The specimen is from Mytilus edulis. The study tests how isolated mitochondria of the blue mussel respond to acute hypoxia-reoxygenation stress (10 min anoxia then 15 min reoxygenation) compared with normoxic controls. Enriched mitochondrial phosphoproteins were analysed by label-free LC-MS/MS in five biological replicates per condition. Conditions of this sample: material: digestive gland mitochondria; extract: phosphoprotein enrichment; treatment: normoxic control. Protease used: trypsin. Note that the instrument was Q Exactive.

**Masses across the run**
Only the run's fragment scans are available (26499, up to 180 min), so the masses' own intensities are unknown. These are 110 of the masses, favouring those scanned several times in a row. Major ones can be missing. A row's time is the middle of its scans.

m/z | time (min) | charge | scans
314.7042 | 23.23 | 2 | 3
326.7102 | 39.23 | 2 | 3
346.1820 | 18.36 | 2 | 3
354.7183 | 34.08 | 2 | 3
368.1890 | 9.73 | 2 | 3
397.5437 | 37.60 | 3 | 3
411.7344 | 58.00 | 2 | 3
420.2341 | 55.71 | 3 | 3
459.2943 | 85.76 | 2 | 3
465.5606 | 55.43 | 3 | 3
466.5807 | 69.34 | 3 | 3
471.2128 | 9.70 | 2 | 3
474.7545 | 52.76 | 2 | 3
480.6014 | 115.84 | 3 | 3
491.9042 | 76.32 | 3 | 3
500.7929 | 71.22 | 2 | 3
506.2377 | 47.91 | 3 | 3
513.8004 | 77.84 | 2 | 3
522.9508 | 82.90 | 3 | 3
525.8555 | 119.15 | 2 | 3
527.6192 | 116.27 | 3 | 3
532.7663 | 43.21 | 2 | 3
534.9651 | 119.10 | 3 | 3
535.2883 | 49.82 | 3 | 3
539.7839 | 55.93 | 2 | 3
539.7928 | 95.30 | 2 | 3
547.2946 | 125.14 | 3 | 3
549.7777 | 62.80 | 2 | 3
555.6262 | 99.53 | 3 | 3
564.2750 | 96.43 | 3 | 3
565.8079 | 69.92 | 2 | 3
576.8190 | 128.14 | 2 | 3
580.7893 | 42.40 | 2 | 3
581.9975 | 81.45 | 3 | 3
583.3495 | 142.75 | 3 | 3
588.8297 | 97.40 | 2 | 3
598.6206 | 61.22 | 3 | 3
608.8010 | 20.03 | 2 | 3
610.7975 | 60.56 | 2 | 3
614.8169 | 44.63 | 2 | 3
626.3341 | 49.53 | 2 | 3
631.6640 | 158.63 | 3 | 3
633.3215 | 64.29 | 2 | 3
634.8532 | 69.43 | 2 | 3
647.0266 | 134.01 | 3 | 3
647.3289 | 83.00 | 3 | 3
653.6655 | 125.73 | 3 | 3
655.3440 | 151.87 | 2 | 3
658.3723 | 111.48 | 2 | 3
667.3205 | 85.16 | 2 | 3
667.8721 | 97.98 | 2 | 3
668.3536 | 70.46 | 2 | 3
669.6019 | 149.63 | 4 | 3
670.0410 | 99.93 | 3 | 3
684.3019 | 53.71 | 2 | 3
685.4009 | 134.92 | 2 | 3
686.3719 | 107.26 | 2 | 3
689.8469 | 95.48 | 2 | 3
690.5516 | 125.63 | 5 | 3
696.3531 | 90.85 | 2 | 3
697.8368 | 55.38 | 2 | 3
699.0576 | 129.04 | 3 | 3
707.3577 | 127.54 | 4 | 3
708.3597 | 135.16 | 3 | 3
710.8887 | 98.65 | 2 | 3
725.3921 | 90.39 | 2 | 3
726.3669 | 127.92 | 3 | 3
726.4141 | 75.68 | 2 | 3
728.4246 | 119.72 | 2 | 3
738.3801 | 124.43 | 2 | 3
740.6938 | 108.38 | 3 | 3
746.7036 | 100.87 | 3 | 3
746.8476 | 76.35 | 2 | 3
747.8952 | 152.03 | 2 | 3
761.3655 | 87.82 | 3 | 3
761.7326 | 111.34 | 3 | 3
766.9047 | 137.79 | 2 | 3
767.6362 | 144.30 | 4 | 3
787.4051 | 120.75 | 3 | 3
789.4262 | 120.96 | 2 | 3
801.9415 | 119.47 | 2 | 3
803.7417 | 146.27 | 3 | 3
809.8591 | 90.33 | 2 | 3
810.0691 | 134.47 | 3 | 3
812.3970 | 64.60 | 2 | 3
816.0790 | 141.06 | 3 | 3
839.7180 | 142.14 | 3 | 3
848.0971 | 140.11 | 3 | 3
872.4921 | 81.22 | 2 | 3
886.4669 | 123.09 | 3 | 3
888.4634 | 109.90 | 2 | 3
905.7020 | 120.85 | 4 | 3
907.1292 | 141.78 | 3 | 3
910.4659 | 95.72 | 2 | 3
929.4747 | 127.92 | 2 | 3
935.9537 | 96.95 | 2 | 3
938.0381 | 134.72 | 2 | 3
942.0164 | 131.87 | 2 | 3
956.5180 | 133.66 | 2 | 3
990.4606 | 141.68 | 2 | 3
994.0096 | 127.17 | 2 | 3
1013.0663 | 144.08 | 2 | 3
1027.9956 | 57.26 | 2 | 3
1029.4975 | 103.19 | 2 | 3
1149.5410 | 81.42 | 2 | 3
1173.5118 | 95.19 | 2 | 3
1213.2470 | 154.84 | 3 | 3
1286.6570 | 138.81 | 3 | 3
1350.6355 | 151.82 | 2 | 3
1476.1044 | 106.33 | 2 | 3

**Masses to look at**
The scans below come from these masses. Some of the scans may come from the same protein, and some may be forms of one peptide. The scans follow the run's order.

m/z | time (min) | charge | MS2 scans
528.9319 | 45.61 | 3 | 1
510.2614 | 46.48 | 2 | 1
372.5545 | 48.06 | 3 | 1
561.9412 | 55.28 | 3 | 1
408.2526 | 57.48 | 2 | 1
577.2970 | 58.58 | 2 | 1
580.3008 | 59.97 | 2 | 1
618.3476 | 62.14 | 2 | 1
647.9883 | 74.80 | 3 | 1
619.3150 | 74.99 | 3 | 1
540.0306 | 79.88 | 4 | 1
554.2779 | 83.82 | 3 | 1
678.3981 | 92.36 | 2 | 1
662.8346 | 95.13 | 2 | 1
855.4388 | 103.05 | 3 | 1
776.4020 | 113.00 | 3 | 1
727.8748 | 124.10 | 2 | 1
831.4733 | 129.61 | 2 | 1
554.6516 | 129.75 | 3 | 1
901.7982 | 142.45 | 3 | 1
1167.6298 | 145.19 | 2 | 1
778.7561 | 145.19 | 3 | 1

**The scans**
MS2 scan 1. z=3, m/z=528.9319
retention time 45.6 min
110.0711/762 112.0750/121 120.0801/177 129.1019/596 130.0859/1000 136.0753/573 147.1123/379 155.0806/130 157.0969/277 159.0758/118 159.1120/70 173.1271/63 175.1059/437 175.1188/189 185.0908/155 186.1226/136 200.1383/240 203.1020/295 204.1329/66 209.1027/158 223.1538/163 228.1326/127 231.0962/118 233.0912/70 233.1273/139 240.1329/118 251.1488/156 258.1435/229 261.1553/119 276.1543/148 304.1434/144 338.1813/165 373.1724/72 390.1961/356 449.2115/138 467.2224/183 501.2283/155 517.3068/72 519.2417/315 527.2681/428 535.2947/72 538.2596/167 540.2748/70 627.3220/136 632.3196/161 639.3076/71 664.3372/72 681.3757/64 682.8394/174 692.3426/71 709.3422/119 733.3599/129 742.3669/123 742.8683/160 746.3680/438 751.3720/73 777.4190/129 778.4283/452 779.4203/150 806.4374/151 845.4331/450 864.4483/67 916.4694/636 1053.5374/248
Explained peaks: 147.1123 = y1+, 276.1543 = y2+, 390.1961 = y3+, 519.2417 = y4+, 632.3196 = y5+, 746.3680 = y6+, 845.4331 = y7+, 916.4694 = y8+, 1053.5374 = y9+, 527.2681 = y9++, 627.3220 = y11++, 742.3669 = y13++, 203.1020 = b2+, 129.1019 = y1-H2O+, 130.0859 = y1-NH3+, 258.1435 = y2-H2O+, 373.1724 = y3-NH3+, 501.2283 = y4-H2O+, 682.8394 = y12-H2O++, 733.3599 = y13-H2O++, 185.0908 = b2-H2O+, 175.1059 = a2+, 200.1383 = NI-CO internal, 209.1027 = HA internal, 223.1538 = LH-CO internal, 228.1326 = NI internal, 231.0962 = TE internal, 251.1488 = LH internal, 338.1813 = SLH internal, 467.2224 = ESLH internal, 110.0711 = imm(H), 742.8683 = y13++ iso1
Proposed peptide: TTESLHAVNIENEK
Conf.: 99%

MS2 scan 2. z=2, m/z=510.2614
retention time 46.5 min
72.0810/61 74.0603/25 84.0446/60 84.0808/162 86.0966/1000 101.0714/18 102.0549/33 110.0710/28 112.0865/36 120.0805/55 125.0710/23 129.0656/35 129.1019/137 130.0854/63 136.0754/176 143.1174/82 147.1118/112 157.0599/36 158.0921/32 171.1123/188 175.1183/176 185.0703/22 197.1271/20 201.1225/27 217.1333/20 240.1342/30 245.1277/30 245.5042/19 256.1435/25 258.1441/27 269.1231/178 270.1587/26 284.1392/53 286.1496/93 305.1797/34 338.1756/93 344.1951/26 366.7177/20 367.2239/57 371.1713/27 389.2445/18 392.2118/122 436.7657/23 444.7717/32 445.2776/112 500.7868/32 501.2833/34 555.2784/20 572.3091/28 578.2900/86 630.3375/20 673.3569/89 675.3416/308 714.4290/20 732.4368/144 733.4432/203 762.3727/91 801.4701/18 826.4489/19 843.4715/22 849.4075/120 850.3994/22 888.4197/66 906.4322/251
Explained peaks: 147.1118 = y1+, 305.1797 = y3+, 392.2118 = y4+, 578.2900 = y5+, 675.3416 = y6+, 338.1756 = y6++, 762.3727 = y7+, 849.4075 = y8+, 906.4322 = y9+, 171.1123 = b2+, 258.1441 = b3+, 129.1019 = y1-H2O+, 130.0854 = y1-NH3+, 201.1225 = y2-NH3+, 888.4197 = y9-H2O+, 240.1342 = b3-H2O+, 143.1174 = a2+, 256.1435 = PW-CO internal, 284.1392 = PW internal, 371.1713 = SPW internal, 84.0808 = imm(K-NH3), 86.0966 = imm(L/I)
Proposed peptide: LGSSPWSSAK
Conf.: 99%

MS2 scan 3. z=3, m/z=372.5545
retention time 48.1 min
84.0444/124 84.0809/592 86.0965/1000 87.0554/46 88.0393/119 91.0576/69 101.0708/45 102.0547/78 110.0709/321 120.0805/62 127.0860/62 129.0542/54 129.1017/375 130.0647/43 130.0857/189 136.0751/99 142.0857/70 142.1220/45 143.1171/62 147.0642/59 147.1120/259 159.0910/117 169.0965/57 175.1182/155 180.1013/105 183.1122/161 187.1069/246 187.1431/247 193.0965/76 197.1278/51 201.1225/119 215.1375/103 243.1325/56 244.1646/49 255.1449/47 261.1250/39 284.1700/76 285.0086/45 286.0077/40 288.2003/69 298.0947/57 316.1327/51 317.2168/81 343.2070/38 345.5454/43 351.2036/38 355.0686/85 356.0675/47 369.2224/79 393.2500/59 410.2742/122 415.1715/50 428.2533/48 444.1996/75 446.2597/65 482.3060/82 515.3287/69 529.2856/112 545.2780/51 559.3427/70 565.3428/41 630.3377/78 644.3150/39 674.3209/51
Explained peaks: 147.1120 = y1+, 317.2168 = y3+, 446.2597 = y4+, 559.3427 = y5+, 410.2742 = b4+, 129.1017 = y1-H2O+, 130.0857 = y1-NH3+, 393.2500 = b4-NH3+, 197.1278 = b4-NH3++, 316.1327 = PAM(ox) internal, 84.0444 = imm(E-H2O), 84.0809 = imm(K-NH3), 86.0965 = imm(L/I), 102.0547 = imm(E)
Proposed peptide: KLPAM(ox)LEGIK
Conf.: 99%

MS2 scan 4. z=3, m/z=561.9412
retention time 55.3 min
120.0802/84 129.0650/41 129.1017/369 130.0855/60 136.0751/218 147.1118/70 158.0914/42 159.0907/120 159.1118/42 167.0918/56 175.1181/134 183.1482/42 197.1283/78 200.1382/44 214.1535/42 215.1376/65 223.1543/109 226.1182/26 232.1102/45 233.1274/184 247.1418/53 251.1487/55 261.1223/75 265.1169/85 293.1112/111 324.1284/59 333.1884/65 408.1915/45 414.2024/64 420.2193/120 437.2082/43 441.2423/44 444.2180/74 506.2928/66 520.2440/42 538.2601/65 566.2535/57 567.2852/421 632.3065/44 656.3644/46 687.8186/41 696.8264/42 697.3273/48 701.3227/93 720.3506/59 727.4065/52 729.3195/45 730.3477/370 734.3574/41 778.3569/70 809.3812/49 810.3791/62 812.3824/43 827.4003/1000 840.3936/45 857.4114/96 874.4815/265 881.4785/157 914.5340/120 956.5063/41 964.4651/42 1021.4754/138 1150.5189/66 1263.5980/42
Explained peaks: 175.1181 = y1+, 333.1884 = y3+, 420.2193 = y4+, 567.2852 = y5+, 730.3477 = y6+, 827.4003 = y7+, 414.2024 = y7++, 964.4651 = y8+, 1021.4754 = y9+, 1150.5189 = y10+, 1263.5980 = y11+, 632.3065 = y11++, 696.8264 = y12++, 778.3569 = y13++, 720.3506 = b6+, 857.4114 = b7+, 158.0914 = y1-NH3+, 809.3812 = y7-H2O+, 810.3791 = y7-NH3+, 687.8186 = y12-H2O++, 233.1274 = PY-CO internal, 261.1223 = PY internal, 265.1169 = YE-CO internal, 293.1112 = YE internal, 324.1284 = EGH internal, 408.1915 = PYF internal, 437.2082 = LEGH internal, 120.0802 = imm(F), 136.0751 = imm(Y), 697.3273 = y12++ iso1
Proposed peptide: KYELEGHPYFSSAR
Conf.: 99%

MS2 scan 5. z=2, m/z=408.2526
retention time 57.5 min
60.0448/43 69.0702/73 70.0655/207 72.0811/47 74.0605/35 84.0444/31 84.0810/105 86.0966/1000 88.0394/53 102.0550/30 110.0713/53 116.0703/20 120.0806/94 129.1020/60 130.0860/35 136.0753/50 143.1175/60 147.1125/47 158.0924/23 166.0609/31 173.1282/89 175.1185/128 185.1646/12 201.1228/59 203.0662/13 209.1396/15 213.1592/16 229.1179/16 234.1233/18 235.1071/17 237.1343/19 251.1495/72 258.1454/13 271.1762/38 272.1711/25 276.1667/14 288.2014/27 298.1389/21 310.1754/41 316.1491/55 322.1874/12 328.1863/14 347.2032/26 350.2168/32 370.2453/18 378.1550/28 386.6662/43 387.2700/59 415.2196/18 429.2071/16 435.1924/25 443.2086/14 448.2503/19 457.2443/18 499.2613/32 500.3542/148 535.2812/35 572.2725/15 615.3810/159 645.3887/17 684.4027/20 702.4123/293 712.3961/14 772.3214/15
Explained peaks: 175.1185 = y1+, 288.2014 = y2+, 387.2700 = y3+, 500.3542 = y4+, 615.3810 = y5+, 702.4123 = y6+, 201.1228 = b2+, 316.1491 = b3+, 158.0924 = y1-NH3+, 271.1762 = y2-NH3+, 370.2453 = y3-NH3+, 684.4027 = y6-H2O+, 298.1389 = b3-H2O+, 173.1282 = a2+, 185.1646 = IV-CO internal, 203.0662 = SD internal, 213.1592 = IV internal, 229.1179 = DI internal, 328.1863 = DIV internal, 415.2196 = SDIV internal, 60.0448 = imm(S), 72.0811 = imm(V), 86.0966 = imm(L/I), 88.0394 = imm(D)
Proposed peptide: ISDIVLR
Conf.: 95%

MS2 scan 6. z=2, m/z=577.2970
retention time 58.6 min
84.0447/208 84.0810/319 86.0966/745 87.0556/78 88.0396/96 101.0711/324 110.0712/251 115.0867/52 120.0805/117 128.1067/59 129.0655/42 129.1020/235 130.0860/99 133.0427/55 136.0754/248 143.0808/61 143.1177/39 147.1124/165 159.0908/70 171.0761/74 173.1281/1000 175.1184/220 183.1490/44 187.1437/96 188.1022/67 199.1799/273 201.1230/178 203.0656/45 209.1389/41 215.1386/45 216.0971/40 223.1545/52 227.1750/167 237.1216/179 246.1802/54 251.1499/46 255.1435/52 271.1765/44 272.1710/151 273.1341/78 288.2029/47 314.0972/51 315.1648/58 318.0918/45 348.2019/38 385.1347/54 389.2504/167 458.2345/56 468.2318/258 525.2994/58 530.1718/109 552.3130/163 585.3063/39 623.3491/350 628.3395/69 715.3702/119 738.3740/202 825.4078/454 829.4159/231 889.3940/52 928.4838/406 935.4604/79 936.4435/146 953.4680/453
Explained peaks: 175.1184 = y1+, 288.2029 = y2+, 389.2504 = y3+, 552.3130 = y4+, 623.3491 = y5+, 738.3740 = y6+, 825.4078 = y7+, 953.4680 = y8+, 201.1230 = b2+, 271.1765 = y2-NH3+, 935.4604 = y8-H2O+, 936.4435 = y8-NH3+, 468.2318 = y8-H2O++, 173.1281 = a2+, 187.1437 = TL-CO internal, 188.1022 = QS-CO internal, 203.0656 = SD internal, 215.1386 = TL internal, 216.0971 = QS internal, 84.0447 = imm(Q-NH3), 86.0966 = imm(L/I), 88.0396 = imm(D), 101.0711 = imm(Q), 136.0754 = imm(Y)
Proposed peptide: SIQSDAYTLR
Conf.: 99%

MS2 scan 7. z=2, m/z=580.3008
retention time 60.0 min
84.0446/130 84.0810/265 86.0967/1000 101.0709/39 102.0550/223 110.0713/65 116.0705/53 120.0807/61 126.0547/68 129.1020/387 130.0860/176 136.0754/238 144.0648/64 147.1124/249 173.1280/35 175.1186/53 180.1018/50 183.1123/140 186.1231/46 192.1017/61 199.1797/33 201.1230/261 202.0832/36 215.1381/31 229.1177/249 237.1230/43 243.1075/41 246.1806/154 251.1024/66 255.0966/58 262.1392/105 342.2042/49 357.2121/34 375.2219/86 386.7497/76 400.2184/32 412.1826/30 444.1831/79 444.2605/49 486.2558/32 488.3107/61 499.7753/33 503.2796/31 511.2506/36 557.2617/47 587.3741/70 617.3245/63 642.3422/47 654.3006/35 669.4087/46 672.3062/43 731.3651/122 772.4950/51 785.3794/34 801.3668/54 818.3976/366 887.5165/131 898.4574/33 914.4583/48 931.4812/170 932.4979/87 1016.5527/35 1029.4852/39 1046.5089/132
Explained peaks: 147.1124 = y1+, 262.1392 = y2+, 375.2219 = y3+, 503.2796 = y4+, 617.3245 = y5+, 731.3651 = y6+, 818.3976 = y7+, 931.4812 = y8+, 1046.5089 = y9+, 229.1177 = b2+, 342.2042 = b3+, 785.3794 = b7+, 898.4574 = b8+, 129.1020 = y1-H2O+, 130.0860 = y1-NH3+, 357.2121 = y3-H2O+, 486.2558 = y4-NH3+, 801.3668 = y7-NH3+, 914.4583 = y8-NH3+, 1029.4852 = y9-NH3+, 201.1230 = a2+, 202.0832 = SN internal, 243.1075 = NQ internal, 444.1831 = SNNQ internal, 84.0446 = imm(Q-NH3), 84.0810 = imm(K-NH3), 86.0967 = imm(L/I), 101.0709 = imm(Q)
Proposed peptide: LDLSNNQIDK
Conf.: 99%

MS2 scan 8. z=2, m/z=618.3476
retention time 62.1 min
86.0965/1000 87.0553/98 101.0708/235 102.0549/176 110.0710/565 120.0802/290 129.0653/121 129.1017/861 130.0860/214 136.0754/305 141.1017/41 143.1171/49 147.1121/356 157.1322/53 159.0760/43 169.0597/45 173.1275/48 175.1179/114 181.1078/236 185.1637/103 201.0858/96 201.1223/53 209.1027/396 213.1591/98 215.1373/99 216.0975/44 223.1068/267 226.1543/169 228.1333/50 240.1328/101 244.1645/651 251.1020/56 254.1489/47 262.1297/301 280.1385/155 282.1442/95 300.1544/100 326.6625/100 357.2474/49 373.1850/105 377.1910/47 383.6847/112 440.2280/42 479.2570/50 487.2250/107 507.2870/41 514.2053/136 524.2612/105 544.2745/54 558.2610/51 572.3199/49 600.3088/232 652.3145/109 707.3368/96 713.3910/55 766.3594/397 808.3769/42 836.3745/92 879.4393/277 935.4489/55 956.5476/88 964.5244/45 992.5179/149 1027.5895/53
Explained peaks: 147.1121 = y1+, 244.1645 = y2+, 357.2474 = y3+, 956.5476 = y8+, 1027.5895 = y9+, 209.1027 = b2+, 280.1385 = b3+, 377.1910 = b4+, 524.2612 = b5+, 652.3145 = b6+, 326.6625 = b6++, 766.3594 = b7+, 383.6847 = b7++, 879.4393 = b8+, 440.2280 = b8++, 992.5179 = b9+, 129.1017 = y1-H2O+, 130.0860 = y1-NH3+, 226.1543 = y2-H2O+, 262.1297 = b3-H2O+, 181.1078 = a2+, 228.1333 = NI internal, 240.1328 = AAP internal, 373.1850 = PFQ internal, 487.2250 = PFQN internal, 600.3088 = PFQNI internal, 713.3910 = PFQNII internal, 86.0965 = imm(L/I), 87.0553 = imm(N), 101.0708 = imm(Q), 110.0710 = imm(H), 120.0802 = imm(F)
Proposed peptide: HAAPFQNIIPK
Conf.: 99%

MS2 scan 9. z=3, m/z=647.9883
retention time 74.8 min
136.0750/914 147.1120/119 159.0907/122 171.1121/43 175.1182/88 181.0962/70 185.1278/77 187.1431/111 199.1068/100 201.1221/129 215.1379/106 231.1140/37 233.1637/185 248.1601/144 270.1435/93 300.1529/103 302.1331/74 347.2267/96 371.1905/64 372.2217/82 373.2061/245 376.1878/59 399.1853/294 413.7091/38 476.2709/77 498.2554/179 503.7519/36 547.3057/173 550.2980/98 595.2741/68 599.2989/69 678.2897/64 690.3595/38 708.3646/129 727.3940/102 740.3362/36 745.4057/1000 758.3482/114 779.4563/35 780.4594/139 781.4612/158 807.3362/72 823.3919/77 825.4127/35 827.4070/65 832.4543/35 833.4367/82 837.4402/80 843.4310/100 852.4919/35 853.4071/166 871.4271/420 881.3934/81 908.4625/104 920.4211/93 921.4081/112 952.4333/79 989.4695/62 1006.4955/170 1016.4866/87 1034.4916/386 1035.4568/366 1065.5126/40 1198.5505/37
Explained peaks: 147.1120 = y1+, 248.1601 = y2+, 347.2267 = y3+, 476.2709 = y4+, 547.3057 = y5+, 745.4057 = y7+, 373.2061 = y7++, 908.4625 = y8+, 171.1121 = b2+, 550.2980 = b5+, 708.3646 = b7+, 871.4271 = b8+, 1034.4916 = b9+, 727.3940 = y7-H2O+, 690.3595 = b7-H2O+, 1016.4866 = b9-H2O+, 843.4310 = a8+, 1006.4955 = a9+, 181.0962 = PT-H2O internal, 199.1068 = PT internal, 201.1221 = VT internal, 270.1435 = PTA internal, 300.1529 = GIE internal, 302.1331 = TAE internal, 399.1853 = PTAE internal, 498.2554 = PTAEV internal, 599.2989 = PTAEVT internal, 136.0750 = imm(Y)
Proposed peptide: LGIEHGTYYYPTAEVTK
Conf.: 99%

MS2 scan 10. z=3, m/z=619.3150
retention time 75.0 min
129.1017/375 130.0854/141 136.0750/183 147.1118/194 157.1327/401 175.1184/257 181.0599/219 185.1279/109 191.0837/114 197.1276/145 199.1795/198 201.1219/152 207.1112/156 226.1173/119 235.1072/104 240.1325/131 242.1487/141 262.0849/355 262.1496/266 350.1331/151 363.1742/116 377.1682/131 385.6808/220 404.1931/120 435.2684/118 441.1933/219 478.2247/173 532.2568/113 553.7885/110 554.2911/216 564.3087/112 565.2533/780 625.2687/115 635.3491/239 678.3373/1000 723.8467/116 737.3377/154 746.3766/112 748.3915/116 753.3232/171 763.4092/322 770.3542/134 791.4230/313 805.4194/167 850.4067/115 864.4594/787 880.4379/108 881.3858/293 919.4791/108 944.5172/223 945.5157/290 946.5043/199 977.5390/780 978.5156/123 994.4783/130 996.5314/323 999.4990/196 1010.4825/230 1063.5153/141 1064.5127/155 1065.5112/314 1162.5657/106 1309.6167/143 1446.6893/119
Explained peaks: 175.1184 = y1+, 262.1496 = y2+, 478.2247 = y4+, 565.2533 = y5+, 678.3373 = y6+, 791.4230 = y7+, 919.4791 = y8+, 1162.5657 = y10+, 1309.6167 = y11+, 1446.6893 = y12+, 723.8467 = y12++, 185.1279 = b2+, 1065.5112 = b9+, 157.1327 = a2+, 363.1742 = PQH internal, 625.2687 = PQHFD internal, 753.3232 = PQHFDQ internal
Proposed peptide: ALPQHFDQQILSSESR
Conf.: 99%

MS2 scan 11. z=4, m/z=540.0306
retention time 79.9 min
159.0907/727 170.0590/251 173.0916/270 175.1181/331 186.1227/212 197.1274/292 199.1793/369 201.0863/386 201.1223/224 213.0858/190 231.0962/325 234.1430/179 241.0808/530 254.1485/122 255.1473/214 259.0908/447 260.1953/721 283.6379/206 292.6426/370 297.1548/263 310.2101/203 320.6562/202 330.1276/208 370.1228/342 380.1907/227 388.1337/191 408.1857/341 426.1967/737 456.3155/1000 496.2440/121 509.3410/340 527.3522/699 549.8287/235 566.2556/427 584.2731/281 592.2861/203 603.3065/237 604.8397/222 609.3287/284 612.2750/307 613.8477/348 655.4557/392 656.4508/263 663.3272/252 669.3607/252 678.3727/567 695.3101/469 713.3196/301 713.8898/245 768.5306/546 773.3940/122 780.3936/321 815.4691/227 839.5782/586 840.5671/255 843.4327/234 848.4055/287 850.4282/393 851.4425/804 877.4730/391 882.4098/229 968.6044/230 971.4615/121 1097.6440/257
Explained peaks: 260.1953 = y2+, 456.3155 = y4+, 527.3522 = y5+, 655.4557 = y6+, 768.5306 = y7+, 839.5782 = y8+, 968.6044 = y9+, 1097.6440 = y10+, 613.8477 = y11++, 678.3727 = y12++, 713.8898 = y13++, 604.8397 = y11-H2O++, 669.3607 = y12-H2O++, 297.1548 = b3-H2O+, 426.1967 = b4-H2O+, 612.2750 = b5-H2O+, 713.3196 = b6-H2O+, 310.2101 = PVI internal, 330.1276 = AEE internal, 370.1228 = EEE-H2O internal, 388.1337 = EEE internal, 159.0907 = imm(W)
Proposed peptide: EGKEWTAEEEEALKAPVIK
Conf.: 99%

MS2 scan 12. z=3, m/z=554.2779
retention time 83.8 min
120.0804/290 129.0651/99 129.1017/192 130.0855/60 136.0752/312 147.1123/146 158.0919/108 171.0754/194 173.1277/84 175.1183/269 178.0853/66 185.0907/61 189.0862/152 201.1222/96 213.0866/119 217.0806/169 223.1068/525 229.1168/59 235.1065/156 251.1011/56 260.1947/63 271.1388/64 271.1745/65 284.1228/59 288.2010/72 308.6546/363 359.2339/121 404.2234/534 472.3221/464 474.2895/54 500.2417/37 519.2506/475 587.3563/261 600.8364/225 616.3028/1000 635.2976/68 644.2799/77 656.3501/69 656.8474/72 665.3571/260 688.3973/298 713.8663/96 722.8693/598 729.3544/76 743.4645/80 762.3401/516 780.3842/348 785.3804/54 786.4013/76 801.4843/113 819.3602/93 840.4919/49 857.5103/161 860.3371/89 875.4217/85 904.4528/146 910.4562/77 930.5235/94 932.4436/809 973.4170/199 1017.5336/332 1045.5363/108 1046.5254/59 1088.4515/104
Explained peaks: 175.1183 = y1+, 288.2010 = y2+, 359.2339 = y3+, 472.3221 = y4+, 688.3973 = y6+, 801.4843 = y7+, 930.5235 = y8+, 600.8364 = y10++, 665.3571 = y11++, 722.8693 = y12++, 780.3842 = y13++, 217.0806 = b2+, 860.3371 = b7+, 973.4170 = b8+, 158.0919 = y1-NH3+, 271.1745 = y2-NH3+, 656.3501 = y11-H2O++, 656.8474 = y11-NH3++, 713.8663 = y12-H2O++, 189.0862 = a2+
Proposed peptide: TDDENRELTDLALR
Conf.: 99%

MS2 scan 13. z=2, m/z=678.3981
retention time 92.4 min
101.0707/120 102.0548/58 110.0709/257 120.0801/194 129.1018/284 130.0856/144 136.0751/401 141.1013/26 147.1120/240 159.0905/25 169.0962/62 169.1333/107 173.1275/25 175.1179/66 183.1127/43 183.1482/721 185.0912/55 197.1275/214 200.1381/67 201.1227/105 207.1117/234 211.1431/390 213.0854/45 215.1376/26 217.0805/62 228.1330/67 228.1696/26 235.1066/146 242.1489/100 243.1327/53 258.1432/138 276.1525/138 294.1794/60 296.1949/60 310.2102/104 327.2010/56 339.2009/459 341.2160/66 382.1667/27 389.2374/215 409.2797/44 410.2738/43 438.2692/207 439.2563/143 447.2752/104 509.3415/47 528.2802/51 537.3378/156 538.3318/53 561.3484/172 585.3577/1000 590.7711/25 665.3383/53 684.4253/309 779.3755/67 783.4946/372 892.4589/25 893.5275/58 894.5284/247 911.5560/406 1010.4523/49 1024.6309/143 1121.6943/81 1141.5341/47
Explained peaks: 147.1120 = y1+, 276.1525 = y2+, 389.2374 = y3+, 585.3577 = y5+, 684.4253 = y6+, 783.4946 = y7+, 911.5560 = y8+, 1024.6309 = y9+, 1121.6943 = y10+, 561.3484 = y10++, 235.1066 = b2+, 129.1018 = y1-H2O+, 130.0856 = y1-NH3+, 258.1432 = y2-H2O+, 894.5284 = y8-NH3+, 447.2752 = y8-H2O++, 207.1117 = a2+, 141.1013 = AP-CO internal, 169.0962 = AP internal, 169.1333 = VP-CO internal, 183.1482 = PL-CO internal, 197.1275 = VP internal, 200.1381 = QV-CO internal, 211.1431 = PL internal, 215.1376 = IE-CO internal, 228.1330 = QV internal, 242.1489 = LQ internal, 243.1327 = IE internal, 296.1949 = VVP internal, 310.2102 = PVI internal, 327.2010 = QVV internal, 339.2009 = PLQ internal, 341.2160 = LQV internal, 409.2797 = VPVI internal, 438.2692 = PLQV internal, 439.2563 = PVIE internal, 537.3378 = PLQVV internal, 101.0707 = imm(Q), 102.0548 = imm(E), 136.0751 = imm(Y)
Proposed peptide: YAPLQVVPVIEK
Conf.: 99%

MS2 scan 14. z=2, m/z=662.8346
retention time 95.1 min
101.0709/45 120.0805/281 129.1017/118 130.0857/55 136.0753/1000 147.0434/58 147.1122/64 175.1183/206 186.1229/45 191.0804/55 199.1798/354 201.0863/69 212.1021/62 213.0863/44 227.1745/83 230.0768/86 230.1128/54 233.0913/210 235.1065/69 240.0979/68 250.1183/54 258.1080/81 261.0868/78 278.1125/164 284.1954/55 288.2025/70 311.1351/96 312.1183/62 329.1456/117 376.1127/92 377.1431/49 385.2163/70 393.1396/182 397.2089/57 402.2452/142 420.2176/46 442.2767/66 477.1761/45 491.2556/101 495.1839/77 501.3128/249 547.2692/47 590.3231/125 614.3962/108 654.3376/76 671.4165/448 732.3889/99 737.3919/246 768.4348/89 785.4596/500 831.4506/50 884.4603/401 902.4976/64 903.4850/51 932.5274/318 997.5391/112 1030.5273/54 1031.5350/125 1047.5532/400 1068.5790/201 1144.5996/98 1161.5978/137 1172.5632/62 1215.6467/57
Explained peaks: 175.1183 = y1+, 288.2025 = y2+, 402.2452 = y3+, 501.3128 = y4+, 614.3962 = y5+, 671.4165 = y6+, 785.4596 = y7+, 932.5274 = y8+, 1047.5532 = y9+, 1161.5978 = y10+, 278.1125 = b2+, 393.1396 = b3+, 385.2163 = y3-NH3+, 768.4348 = y7-NH3+, 1030.5273 = y9-NH3+, 261.0868 = b2-NH3+, 376.1127 = b3-NH3+, 250.1183 = a2+, 230.0768 = ND internal, 377.1431 = NDF internal, 120.0805 = imm(F), 136.0753 = imm(Y)
Proposed peptide: YNDFNGLVNLR
Conf.: 99%
Apparently also in the isolation window: QEAIFFVAGTSR, charge 2, m/z 663.35; its peaks: 258.1080 = b2+, 329.1456 = b3+, 420.2176 = y4+, 491.2556 = y5+, 590.3231 = y6+, 737.3919 = y7+, 884.4603 = y8+, 997.5391 = y9+, 1068.5790 = y10+

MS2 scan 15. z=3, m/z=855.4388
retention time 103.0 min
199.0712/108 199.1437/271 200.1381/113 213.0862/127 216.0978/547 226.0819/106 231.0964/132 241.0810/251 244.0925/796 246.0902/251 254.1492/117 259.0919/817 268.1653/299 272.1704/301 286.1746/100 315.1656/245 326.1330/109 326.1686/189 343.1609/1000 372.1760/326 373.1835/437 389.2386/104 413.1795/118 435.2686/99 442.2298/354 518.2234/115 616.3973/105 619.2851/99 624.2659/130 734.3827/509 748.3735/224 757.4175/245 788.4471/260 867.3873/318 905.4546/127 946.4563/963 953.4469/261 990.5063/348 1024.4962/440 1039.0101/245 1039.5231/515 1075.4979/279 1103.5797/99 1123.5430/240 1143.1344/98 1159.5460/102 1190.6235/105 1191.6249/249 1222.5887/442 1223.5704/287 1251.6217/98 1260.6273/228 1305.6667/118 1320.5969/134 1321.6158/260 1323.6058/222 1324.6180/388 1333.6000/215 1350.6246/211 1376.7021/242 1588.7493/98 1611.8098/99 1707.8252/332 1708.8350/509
Explained peaks: no assignments
Proposed peptide: no confident match

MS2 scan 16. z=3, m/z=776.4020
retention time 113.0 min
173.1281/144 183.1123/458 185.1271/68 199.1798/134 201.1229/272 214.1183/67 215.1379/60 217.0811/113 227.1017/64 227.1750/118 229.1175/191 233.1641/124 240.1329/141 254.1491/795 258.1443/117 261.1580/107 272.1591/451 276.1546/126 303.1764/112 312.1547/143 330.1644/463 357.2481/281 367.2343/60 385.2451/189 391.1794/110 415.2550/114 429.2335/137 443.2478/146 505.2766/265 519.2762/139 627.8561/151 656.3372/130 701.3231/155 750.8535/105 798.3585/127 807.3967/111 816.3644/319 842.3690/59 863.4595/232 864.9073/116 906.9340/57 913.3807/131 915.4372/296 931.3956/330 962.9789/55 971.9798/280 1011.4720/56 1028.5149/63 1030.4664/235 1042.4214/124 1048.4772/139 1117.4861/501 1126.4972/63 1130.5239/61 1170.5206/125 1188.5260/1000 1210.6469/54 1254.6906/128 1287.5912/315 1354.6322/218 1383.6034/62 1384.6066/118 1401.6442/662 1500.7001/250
Explained peaks: 276.1546 = y2+, 391.1794 = y3+, 519.2762 = y4+, 656.3372 = y5+, 816.3644 = y6+, 931.3956 = y7+, 1030.4664 = y8+, 1117.4861 = y9+, 1188.5260 = y10+, 1287.5912 = y11+, 1401.6442 = y12+, 701.3231 = y12++, 1500.7001 = y13+, 750.8535 = y13++, 807.3967 = y14++, 864.9073 = y15++, 915.4372 = y16++, 971.9798 = y17++, 1028.5149 = y18++, 201.1229 = b2+, 272.1591 = b3+, 385.2451 = b4+, 258.1443 = y2-H2O+, 798.3585 = y6-H2O+, 913.3807 = y7-H2O+, 1170.5206 = y10-H2O+, 1384.6066 = y12-NH3+, 906.9340 = y16-NH3++, 962.9789 = y17-H2O++, 183.1123 = b2-H2O+, 254.1491 = b3-H2O+, 367.2343 = b4-H2O+, 173.1281 = a2+, 357.2481 = a4+, 185.1271 = AI internal, 199.1798 = IL-CO internal, 214.1183 = VN internal, 215.1379 = LT internal, 217.0811 = TD internal, 227.1750 = IL internal, 229.1175 = DL internal, 312.1547 = LTD-H2O internal, 330.1644 = LTD internal, 429.2335 = TDLV internal, 443.2478 = ILTD internal
Proposed peptide: LSAILTDLVNVASVDC(cam)HKDEK
Conf.: 99%

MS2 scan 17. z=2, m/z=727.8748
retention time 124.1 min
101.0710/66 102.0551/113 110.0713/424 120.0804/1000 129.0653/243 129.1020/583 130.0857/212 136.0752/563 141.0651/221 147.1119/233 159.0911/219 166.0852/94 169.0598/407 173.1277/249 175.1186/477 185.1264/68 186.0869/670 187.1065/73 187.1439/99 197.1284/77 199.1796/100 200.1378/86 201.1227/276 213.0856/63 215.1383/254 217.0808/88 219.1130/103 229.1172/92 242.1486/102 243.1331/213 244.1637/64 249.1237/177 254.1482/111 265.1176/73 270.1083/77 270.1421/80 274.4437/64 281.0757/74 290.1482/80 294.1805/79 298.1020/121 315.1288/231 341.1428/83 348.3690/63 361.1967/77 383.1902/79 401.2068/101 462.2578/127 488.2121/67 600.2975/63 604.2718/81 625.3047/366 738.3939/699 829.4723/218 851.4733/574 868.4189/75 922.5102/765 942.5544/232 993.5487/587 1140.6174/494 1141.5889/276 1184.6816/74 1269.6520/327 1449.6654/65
Explained peaks: 175.1186 = y1+, 361.1967 = y2+, 625.3047 = y4+, 738.3939 = y5+, 851.4733 = y6+, 922.5102 = y7+, 993.5487 = y8+, 1140.6174 = y9+, 1269.6520 = y10+, 186.0869 = b2+, 315.1288 = b3+, 604.2718 = b6+, 169.0598 = b2-NH3+, 298.1020 = b3-NH3+, 185.1264 = AI internal, 219.1130 = FA internal, 265.1176 = YT internal, 290.1482 = FAA internal, 101.0710 = imm(Q), 102.0551 = imm(E), 120.0804 = imm(F), 136.0752 = imm(Y), 159.0911 = imm(W)
Proposed peptide: GQEFAAILYTWR
Conf.: 99%

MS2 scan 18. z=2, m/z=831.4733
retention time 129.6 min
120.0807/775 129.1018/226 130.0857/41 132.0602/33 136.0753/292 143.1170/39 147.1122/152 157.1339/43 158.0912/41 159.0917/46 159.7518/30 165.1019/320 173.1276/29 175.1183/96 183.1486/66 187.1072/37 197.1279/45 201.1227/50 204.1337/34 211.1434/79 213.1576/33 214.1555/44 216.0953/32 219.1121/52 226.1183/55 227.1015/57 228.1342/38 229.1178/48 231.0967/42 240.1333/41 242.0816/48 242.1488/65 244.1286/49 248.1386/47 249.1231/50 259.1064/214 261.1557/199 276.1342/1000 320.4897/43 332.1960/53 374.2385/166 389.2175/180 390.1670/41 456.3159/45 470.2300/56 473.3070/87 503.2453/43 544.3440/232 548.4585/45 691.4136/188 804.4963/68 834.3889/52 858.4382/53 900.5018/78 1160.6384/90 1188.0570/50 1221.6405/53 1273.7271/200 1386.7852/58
Explained peaks: 147.1122 = y1+, 261.1557 = y2+, 374.2385 = y3+, 473.3070 = y4+, 544.3440 = y5+, 691.4136 = y6+, 804.4963 = y7+, 1160.6384 = y10+, 1273.7271 = y11+, 276.1342 = b2+, 389.2175 = b3+, 858.4382 = b7+, 129.1018 = y1-H2O+, 130.0857 = y1-NH3+, 244.1286 = y2-NH3+, 259.1064 = b2-NH3+, 248.1386 = a2+, 213.1576 = VL internal, 214.1555 = QI-CO internal, 219.1121 = FA internal, 228.1342 = LN internal, 242.1488 = QI internal, 332.1960 = IFA internal, 120.0807 = imm(F)
Proposed peptide: FQILNNQIFAVLNK
Conf.: 99%

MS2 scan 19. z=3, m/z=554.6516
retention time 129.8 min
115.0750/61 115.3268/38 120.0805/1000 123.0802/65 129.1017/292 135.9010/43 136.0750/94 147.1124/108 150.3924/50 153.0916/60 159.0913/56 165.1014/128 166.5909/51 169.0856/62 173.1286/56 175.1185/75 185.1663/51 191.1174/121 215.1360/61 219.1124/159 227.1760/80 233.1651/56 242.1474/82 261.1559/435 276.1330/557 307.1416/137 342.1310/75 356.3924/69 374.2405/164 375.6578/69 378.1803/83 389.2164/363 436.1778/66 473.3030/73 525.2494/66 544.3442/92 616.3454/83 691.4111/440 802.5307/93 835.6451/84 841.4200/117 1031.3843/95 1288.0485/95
The same neutral mass as scan 18, at another charge and at about the same time. Shared peaks include that scan's b2+, b3+, y1+, y2+, y3+, y4+, y5+ and y6+.
Explained peaks: 147.1124 = y1+, 261.1559 = y2+, 374.2405 = y3+, 473.3030 = y4+, 544.3442 = y5+, 691.4111 = y6+, 276.1330 = b2+, 389.2164 = b3+, 616.3454 = b5+, 129.1017 = y1-H2O+, 841.4200 = b7-NH3+, 191.1174 = FA-CO internal, 219.1124 = FA internal, 227.1760 = IL internal, 242.1474 = QI internal, 120.0805 = imm(F)
Proposed peptide: FQILNNQIFAVLNK
Conf.: 99%

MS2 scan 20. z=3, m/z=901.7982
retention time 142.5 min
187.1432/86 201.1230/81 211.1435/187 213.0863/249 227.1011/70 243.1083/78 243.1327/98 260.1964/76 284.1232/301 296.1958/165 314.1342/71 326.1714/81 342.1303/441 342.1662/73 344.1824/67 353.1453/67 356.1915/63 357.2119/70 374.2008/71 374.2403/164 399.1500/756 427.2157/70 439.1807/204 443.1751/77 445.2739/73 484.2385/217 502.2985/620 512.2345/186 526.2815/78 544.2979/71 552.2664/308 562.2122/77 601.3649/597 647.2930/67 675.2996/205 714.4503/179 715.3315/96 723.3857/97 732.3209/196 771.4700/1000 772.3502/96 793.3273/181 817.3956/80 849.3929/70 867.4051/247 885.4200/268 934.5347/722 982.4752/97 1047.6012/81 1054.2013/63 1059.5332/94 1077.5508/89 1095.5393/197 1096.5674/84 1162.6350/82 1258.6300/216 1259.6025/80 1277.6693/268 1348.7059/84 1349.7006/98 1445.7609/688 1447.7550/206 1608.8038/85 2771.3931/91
Explained peaks: 260.1964 = y2+, 374.2403 = y3+, 445.2739 = y4+, 502.2985 = y5+, 601.3649 = y6+, 714.4503 = y7+, 771.4700 = y8+, 934.5347 = y9+, 1162.6350 = y11+, 1277.6693 = y12+, 1348.7059 = y13+, 1445.7609 = y14+, 723.3857 = y14++, 1608.8038 = y15+, 201.1230 = b2+, 544.2979 = b5+, 885.4200 = b8+, 982.4752 = b9+, 1258.6300 = b11+, 357.2119 = y3-NH3+, 296.1958 = b3-H2O+, 526.2815 = b5-H2O+, 867.4051 = b8-H2O+, 1077.5508 = b10-H2O+, 211.1435 = PI internal, 213.0863 = PD internal, 227.1011 = EP internal, 243.1083 = GAN internal, 243.1327 = IE internal, 284.1232 = PAD internal, 314.1342 = TPD internal, 326.1714 = TIE-H2O internal, 342.1303 = PDE internal, 344.1824 = TIE internal, 356.1915 = GANL internal, 399.1500 = PADD internal, 439.1807 = PDEP internal, 443.1751 = ETPD internal, 512.2345 = PADDL internal, 552.2664 = PDEPI internal, 675.2996 = PADDLY internal, 715.3315 = PDEPIY internal, 1349.7006 = y13+ iso1
Proposed peptide: VTIETPDEPIYPADDLYGIVGANLK
Conf.: 99%

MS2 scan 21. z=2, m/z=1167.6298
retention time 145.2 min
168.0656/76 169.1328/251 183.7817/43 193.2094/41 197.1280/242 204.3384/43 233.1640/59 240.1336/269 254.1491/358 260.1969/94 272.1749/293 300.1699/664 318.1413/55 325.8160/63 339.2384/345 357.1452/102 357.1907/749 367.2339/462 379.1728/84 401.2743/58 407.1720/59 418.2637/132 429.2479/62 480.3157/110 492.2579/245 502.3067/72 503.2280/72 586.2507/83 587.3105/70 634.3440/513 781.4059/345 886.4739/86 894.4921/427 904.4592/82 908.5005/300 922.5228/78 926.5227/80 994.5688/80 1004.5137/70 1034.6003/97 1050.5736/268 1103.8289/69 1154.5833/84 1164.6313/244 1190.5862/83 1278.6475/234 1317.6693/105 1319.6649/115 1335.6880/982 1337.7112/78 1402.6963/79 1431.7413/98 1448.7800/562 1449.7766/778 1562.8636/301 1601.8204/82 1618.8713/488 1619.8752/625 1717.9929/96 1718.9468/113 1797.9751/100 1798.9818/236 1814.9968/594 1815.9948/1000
Explained peaks: 260.1969 = y2+, 418.2637 = y4+, 634.3440 = y6+, 781.4059 = y7+, 894.4921 = y8+, 1050.5736 = y10+, 1164.6313 = y11+, 1278.6475 = y12+, 1335.6880 = y13+, 1448.7800 = y14+, 1618.8713 = y16+, 1814.9968 = y18+, 300.1699 = b2+, 357.1907 = b3+, 886.4739 = b8+, 1317.6693 = y13-H2O+, 1431.7413 = y14-NH3+, 1797.9751 = y18-NH3+, 272.1749 = a2+, 169.1328 = PV-CO internal, 197.1280 = PV internal, 254.1491 = PVG internal, 318.1413 = GYP internal, 367.2339 = PVGI internal, 407.1720 = WGY internal, 480.3157 = PVGIL internal, 1449.7766 = y14+ iso1, 1619.8752 = y16+ iso1, 1815.9948 = y18+ iso1
Proposed peptide: LWGYPVGILGNNGVLFSESALK
Conf.: 99%

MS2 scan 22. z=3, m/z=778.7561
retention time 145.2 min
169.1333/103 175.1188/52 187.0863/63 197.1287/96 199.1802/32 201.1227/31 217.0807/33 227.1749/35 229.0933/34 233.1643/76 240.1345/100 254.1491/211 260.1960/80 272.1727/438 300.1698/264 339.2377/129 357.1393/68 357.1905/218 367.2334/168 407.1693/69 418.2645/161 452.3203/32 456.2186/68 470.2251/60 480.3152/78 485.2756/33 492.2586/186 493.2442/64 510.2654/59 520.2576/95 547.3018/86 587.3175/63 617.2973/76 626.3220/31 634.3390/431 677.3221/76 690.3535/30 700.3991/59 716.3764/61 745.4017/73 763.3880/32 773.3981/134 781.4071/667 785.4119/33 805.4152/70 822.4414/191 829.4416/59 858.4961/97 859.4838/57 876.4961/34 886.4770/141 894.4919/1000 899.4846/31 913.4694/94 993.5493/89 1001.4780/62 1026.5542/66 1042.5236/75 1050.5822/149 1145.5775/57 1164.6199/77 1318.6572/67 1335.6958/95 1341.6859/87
Same neutral mass as scan 21, at another charge and at about the same time. Recurring here: scan 21's y2+, y4+, y6+, y7+, y8+, y10+, y11+ and y13+.
Explained peaks: 260.1960 = y2+, 418.2645 = y4+, 547.3018 = y5+, 634.3390 = y6+, 781.4071 = y7+, 894.4919 = y8+, 993.5493 = y9+, 1050.5822 = y10+, 1164.6199 = y11+, 1335.6958 = y13+, 859.4838 = y17++, 300.1698 = b2+, 357.1905 = b3+, 520.2576 = b4+, 617.2973 = b5+, 716.3764 = b6+, 773.3981 = b7+, 886.4770 = b8+, 1341.6859 = b13+, 201.1227 = y4-NH3++, 763.3880 = y7-H2O+, 1318.6572 = y13-NH3+, 899.4846 = y18-NH3++, 272.1727 = a2+, 492.2586 = a4+, 745.4017 = a7+, 169.1333 = PV-CO internal, 197.1287 = PV internal, 199.1802 = IL-CO internal, 217.0807 = SE internal, 227.1749 = IL internal, 229.0933 = NN internal, 254.1491 = PVG internal, 367.2334 = PVGI internal, 407.1693 = WGY internal, 480.3152 = PVGIL internal
Proposed peptide: LWGYPVGILGNNGVLFSESALK
Conf.: 99%

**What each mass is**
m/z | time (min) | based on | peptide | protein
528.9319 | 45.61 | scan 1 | TTESLHAVNIENEK | Wiskott-Aldrich syndrome protein family member (A0A8S3V8B5)
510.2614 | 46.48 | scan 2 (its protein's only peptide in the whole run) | LGSSPWSSAK | ND5 (rests on one peptide)
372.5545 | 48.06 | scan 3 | KLPAM(ox)LEGIK | DNAJC10 (A0A8S3TVC8)
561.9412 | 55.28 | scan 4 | KYELEGHPYFSSAR | E6.4.1.4B (A0A8S3QBH6)
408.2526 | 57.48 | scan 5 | ISDIVLR | Uncharacterized protein (A0A8S3V091)
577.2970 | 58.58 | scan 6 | SIQSDAYTLR | DNAJC10 (A0A8S3TVC8)
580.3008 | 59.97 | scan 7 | LDLSNNQIDK | Uncharacterized protein (A0A8S3V091)
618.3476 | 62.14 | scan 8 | HAAPFQNIIPK | CYFIP (A0A8S3QUP6)
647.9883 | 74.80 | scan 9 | LGIEHGTYYYPTAEVTK | a variant or close relative of DNAJC10 (A0A8S3TVC8)
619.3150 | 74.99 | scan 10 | ALPQHFDQQILSSESR | Wiskott-Aldrich syndrome protein family member (A0A8S3V8B5)
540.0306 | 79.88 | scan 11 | EGKEWTAEEEEALKAPVIK | E6.4.1.4B (A0A8S3QBH6)
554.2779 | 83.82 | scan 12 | TDDENRELTDLALR | CYFIP (A0A8S3QUP6)
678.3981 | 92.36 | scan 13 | YAPLQVVPVIEK | CYFIP (A0A8S3QUP6)
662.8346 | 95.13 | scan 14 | YNDFNGLVNLR | Uncharacterized protein (A0A8S3V091)
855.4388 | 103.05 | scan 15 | unknown | -
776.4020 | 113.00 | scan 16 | LSAILTDLVNVASVDC(cam)HKDEK | DNAJC10 (A0A8S3TVC8)
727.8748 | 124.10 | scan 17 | GQEFAAILYTWR | CYFIP (A0A8S3QUP6)
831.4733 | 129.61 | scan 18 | FQILNNQIFAVLNK | CYFIP (A0A8S3QUP6)
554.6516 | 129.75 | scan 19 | FQILNNQIFAVLNK | CYFIP (A0A8S3QUP6)
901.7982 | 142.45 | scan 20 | VTIETPDEPIYPADDLYGIVGANLK | E6.4.1.4B (A0A8S3QBH6)
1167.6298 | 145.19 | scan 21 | LWGYPVGILGNNGVLFSESALK | E6.4.1.4B (A0A8S3QBH6)
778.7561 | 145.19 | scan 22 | LWGYPVGILGNNGVLFSESALK | E6.4.1.4B (A0A8S3QBH6)

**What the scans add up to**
- Scans 1 and 10: 2 peptides of Wiskott-Aldrich syndrome protein family member (MEDL_65512, A0A8S3V8B5). These scans cover residues 98-127 of its 575 residues.
- Scans 3, 6, 9 and 16: 4 peptides of DNAJC10 (MEDL_47764, A0A8S3TVC8) or of its close relatives.
- Scans 4, 11, 20, 21 and 22: 4 peptides of E6.4.1.4B (MEDL_6467, A0A8S3QBH6). These scans cover residues 10-34, 70-91 and 201-233 of its 271 residues.
- Scans 5, 7 and 14: 3 peptides of Uncharacterized protein (MEDL_62856, A0A8S3V091). These scans cover residues 93-103, 126-132 and 152-161 of its 313 residues.
- Scans 8, 12, 13, 17, 18 and 19: 5 peptides of CYFIP (MEDL_13095, A0A8S3QUP6). These scans cover residues 387-398, 776-789, 1358-1368, 1397-1408 and 1554-1567 of its 1597 residues.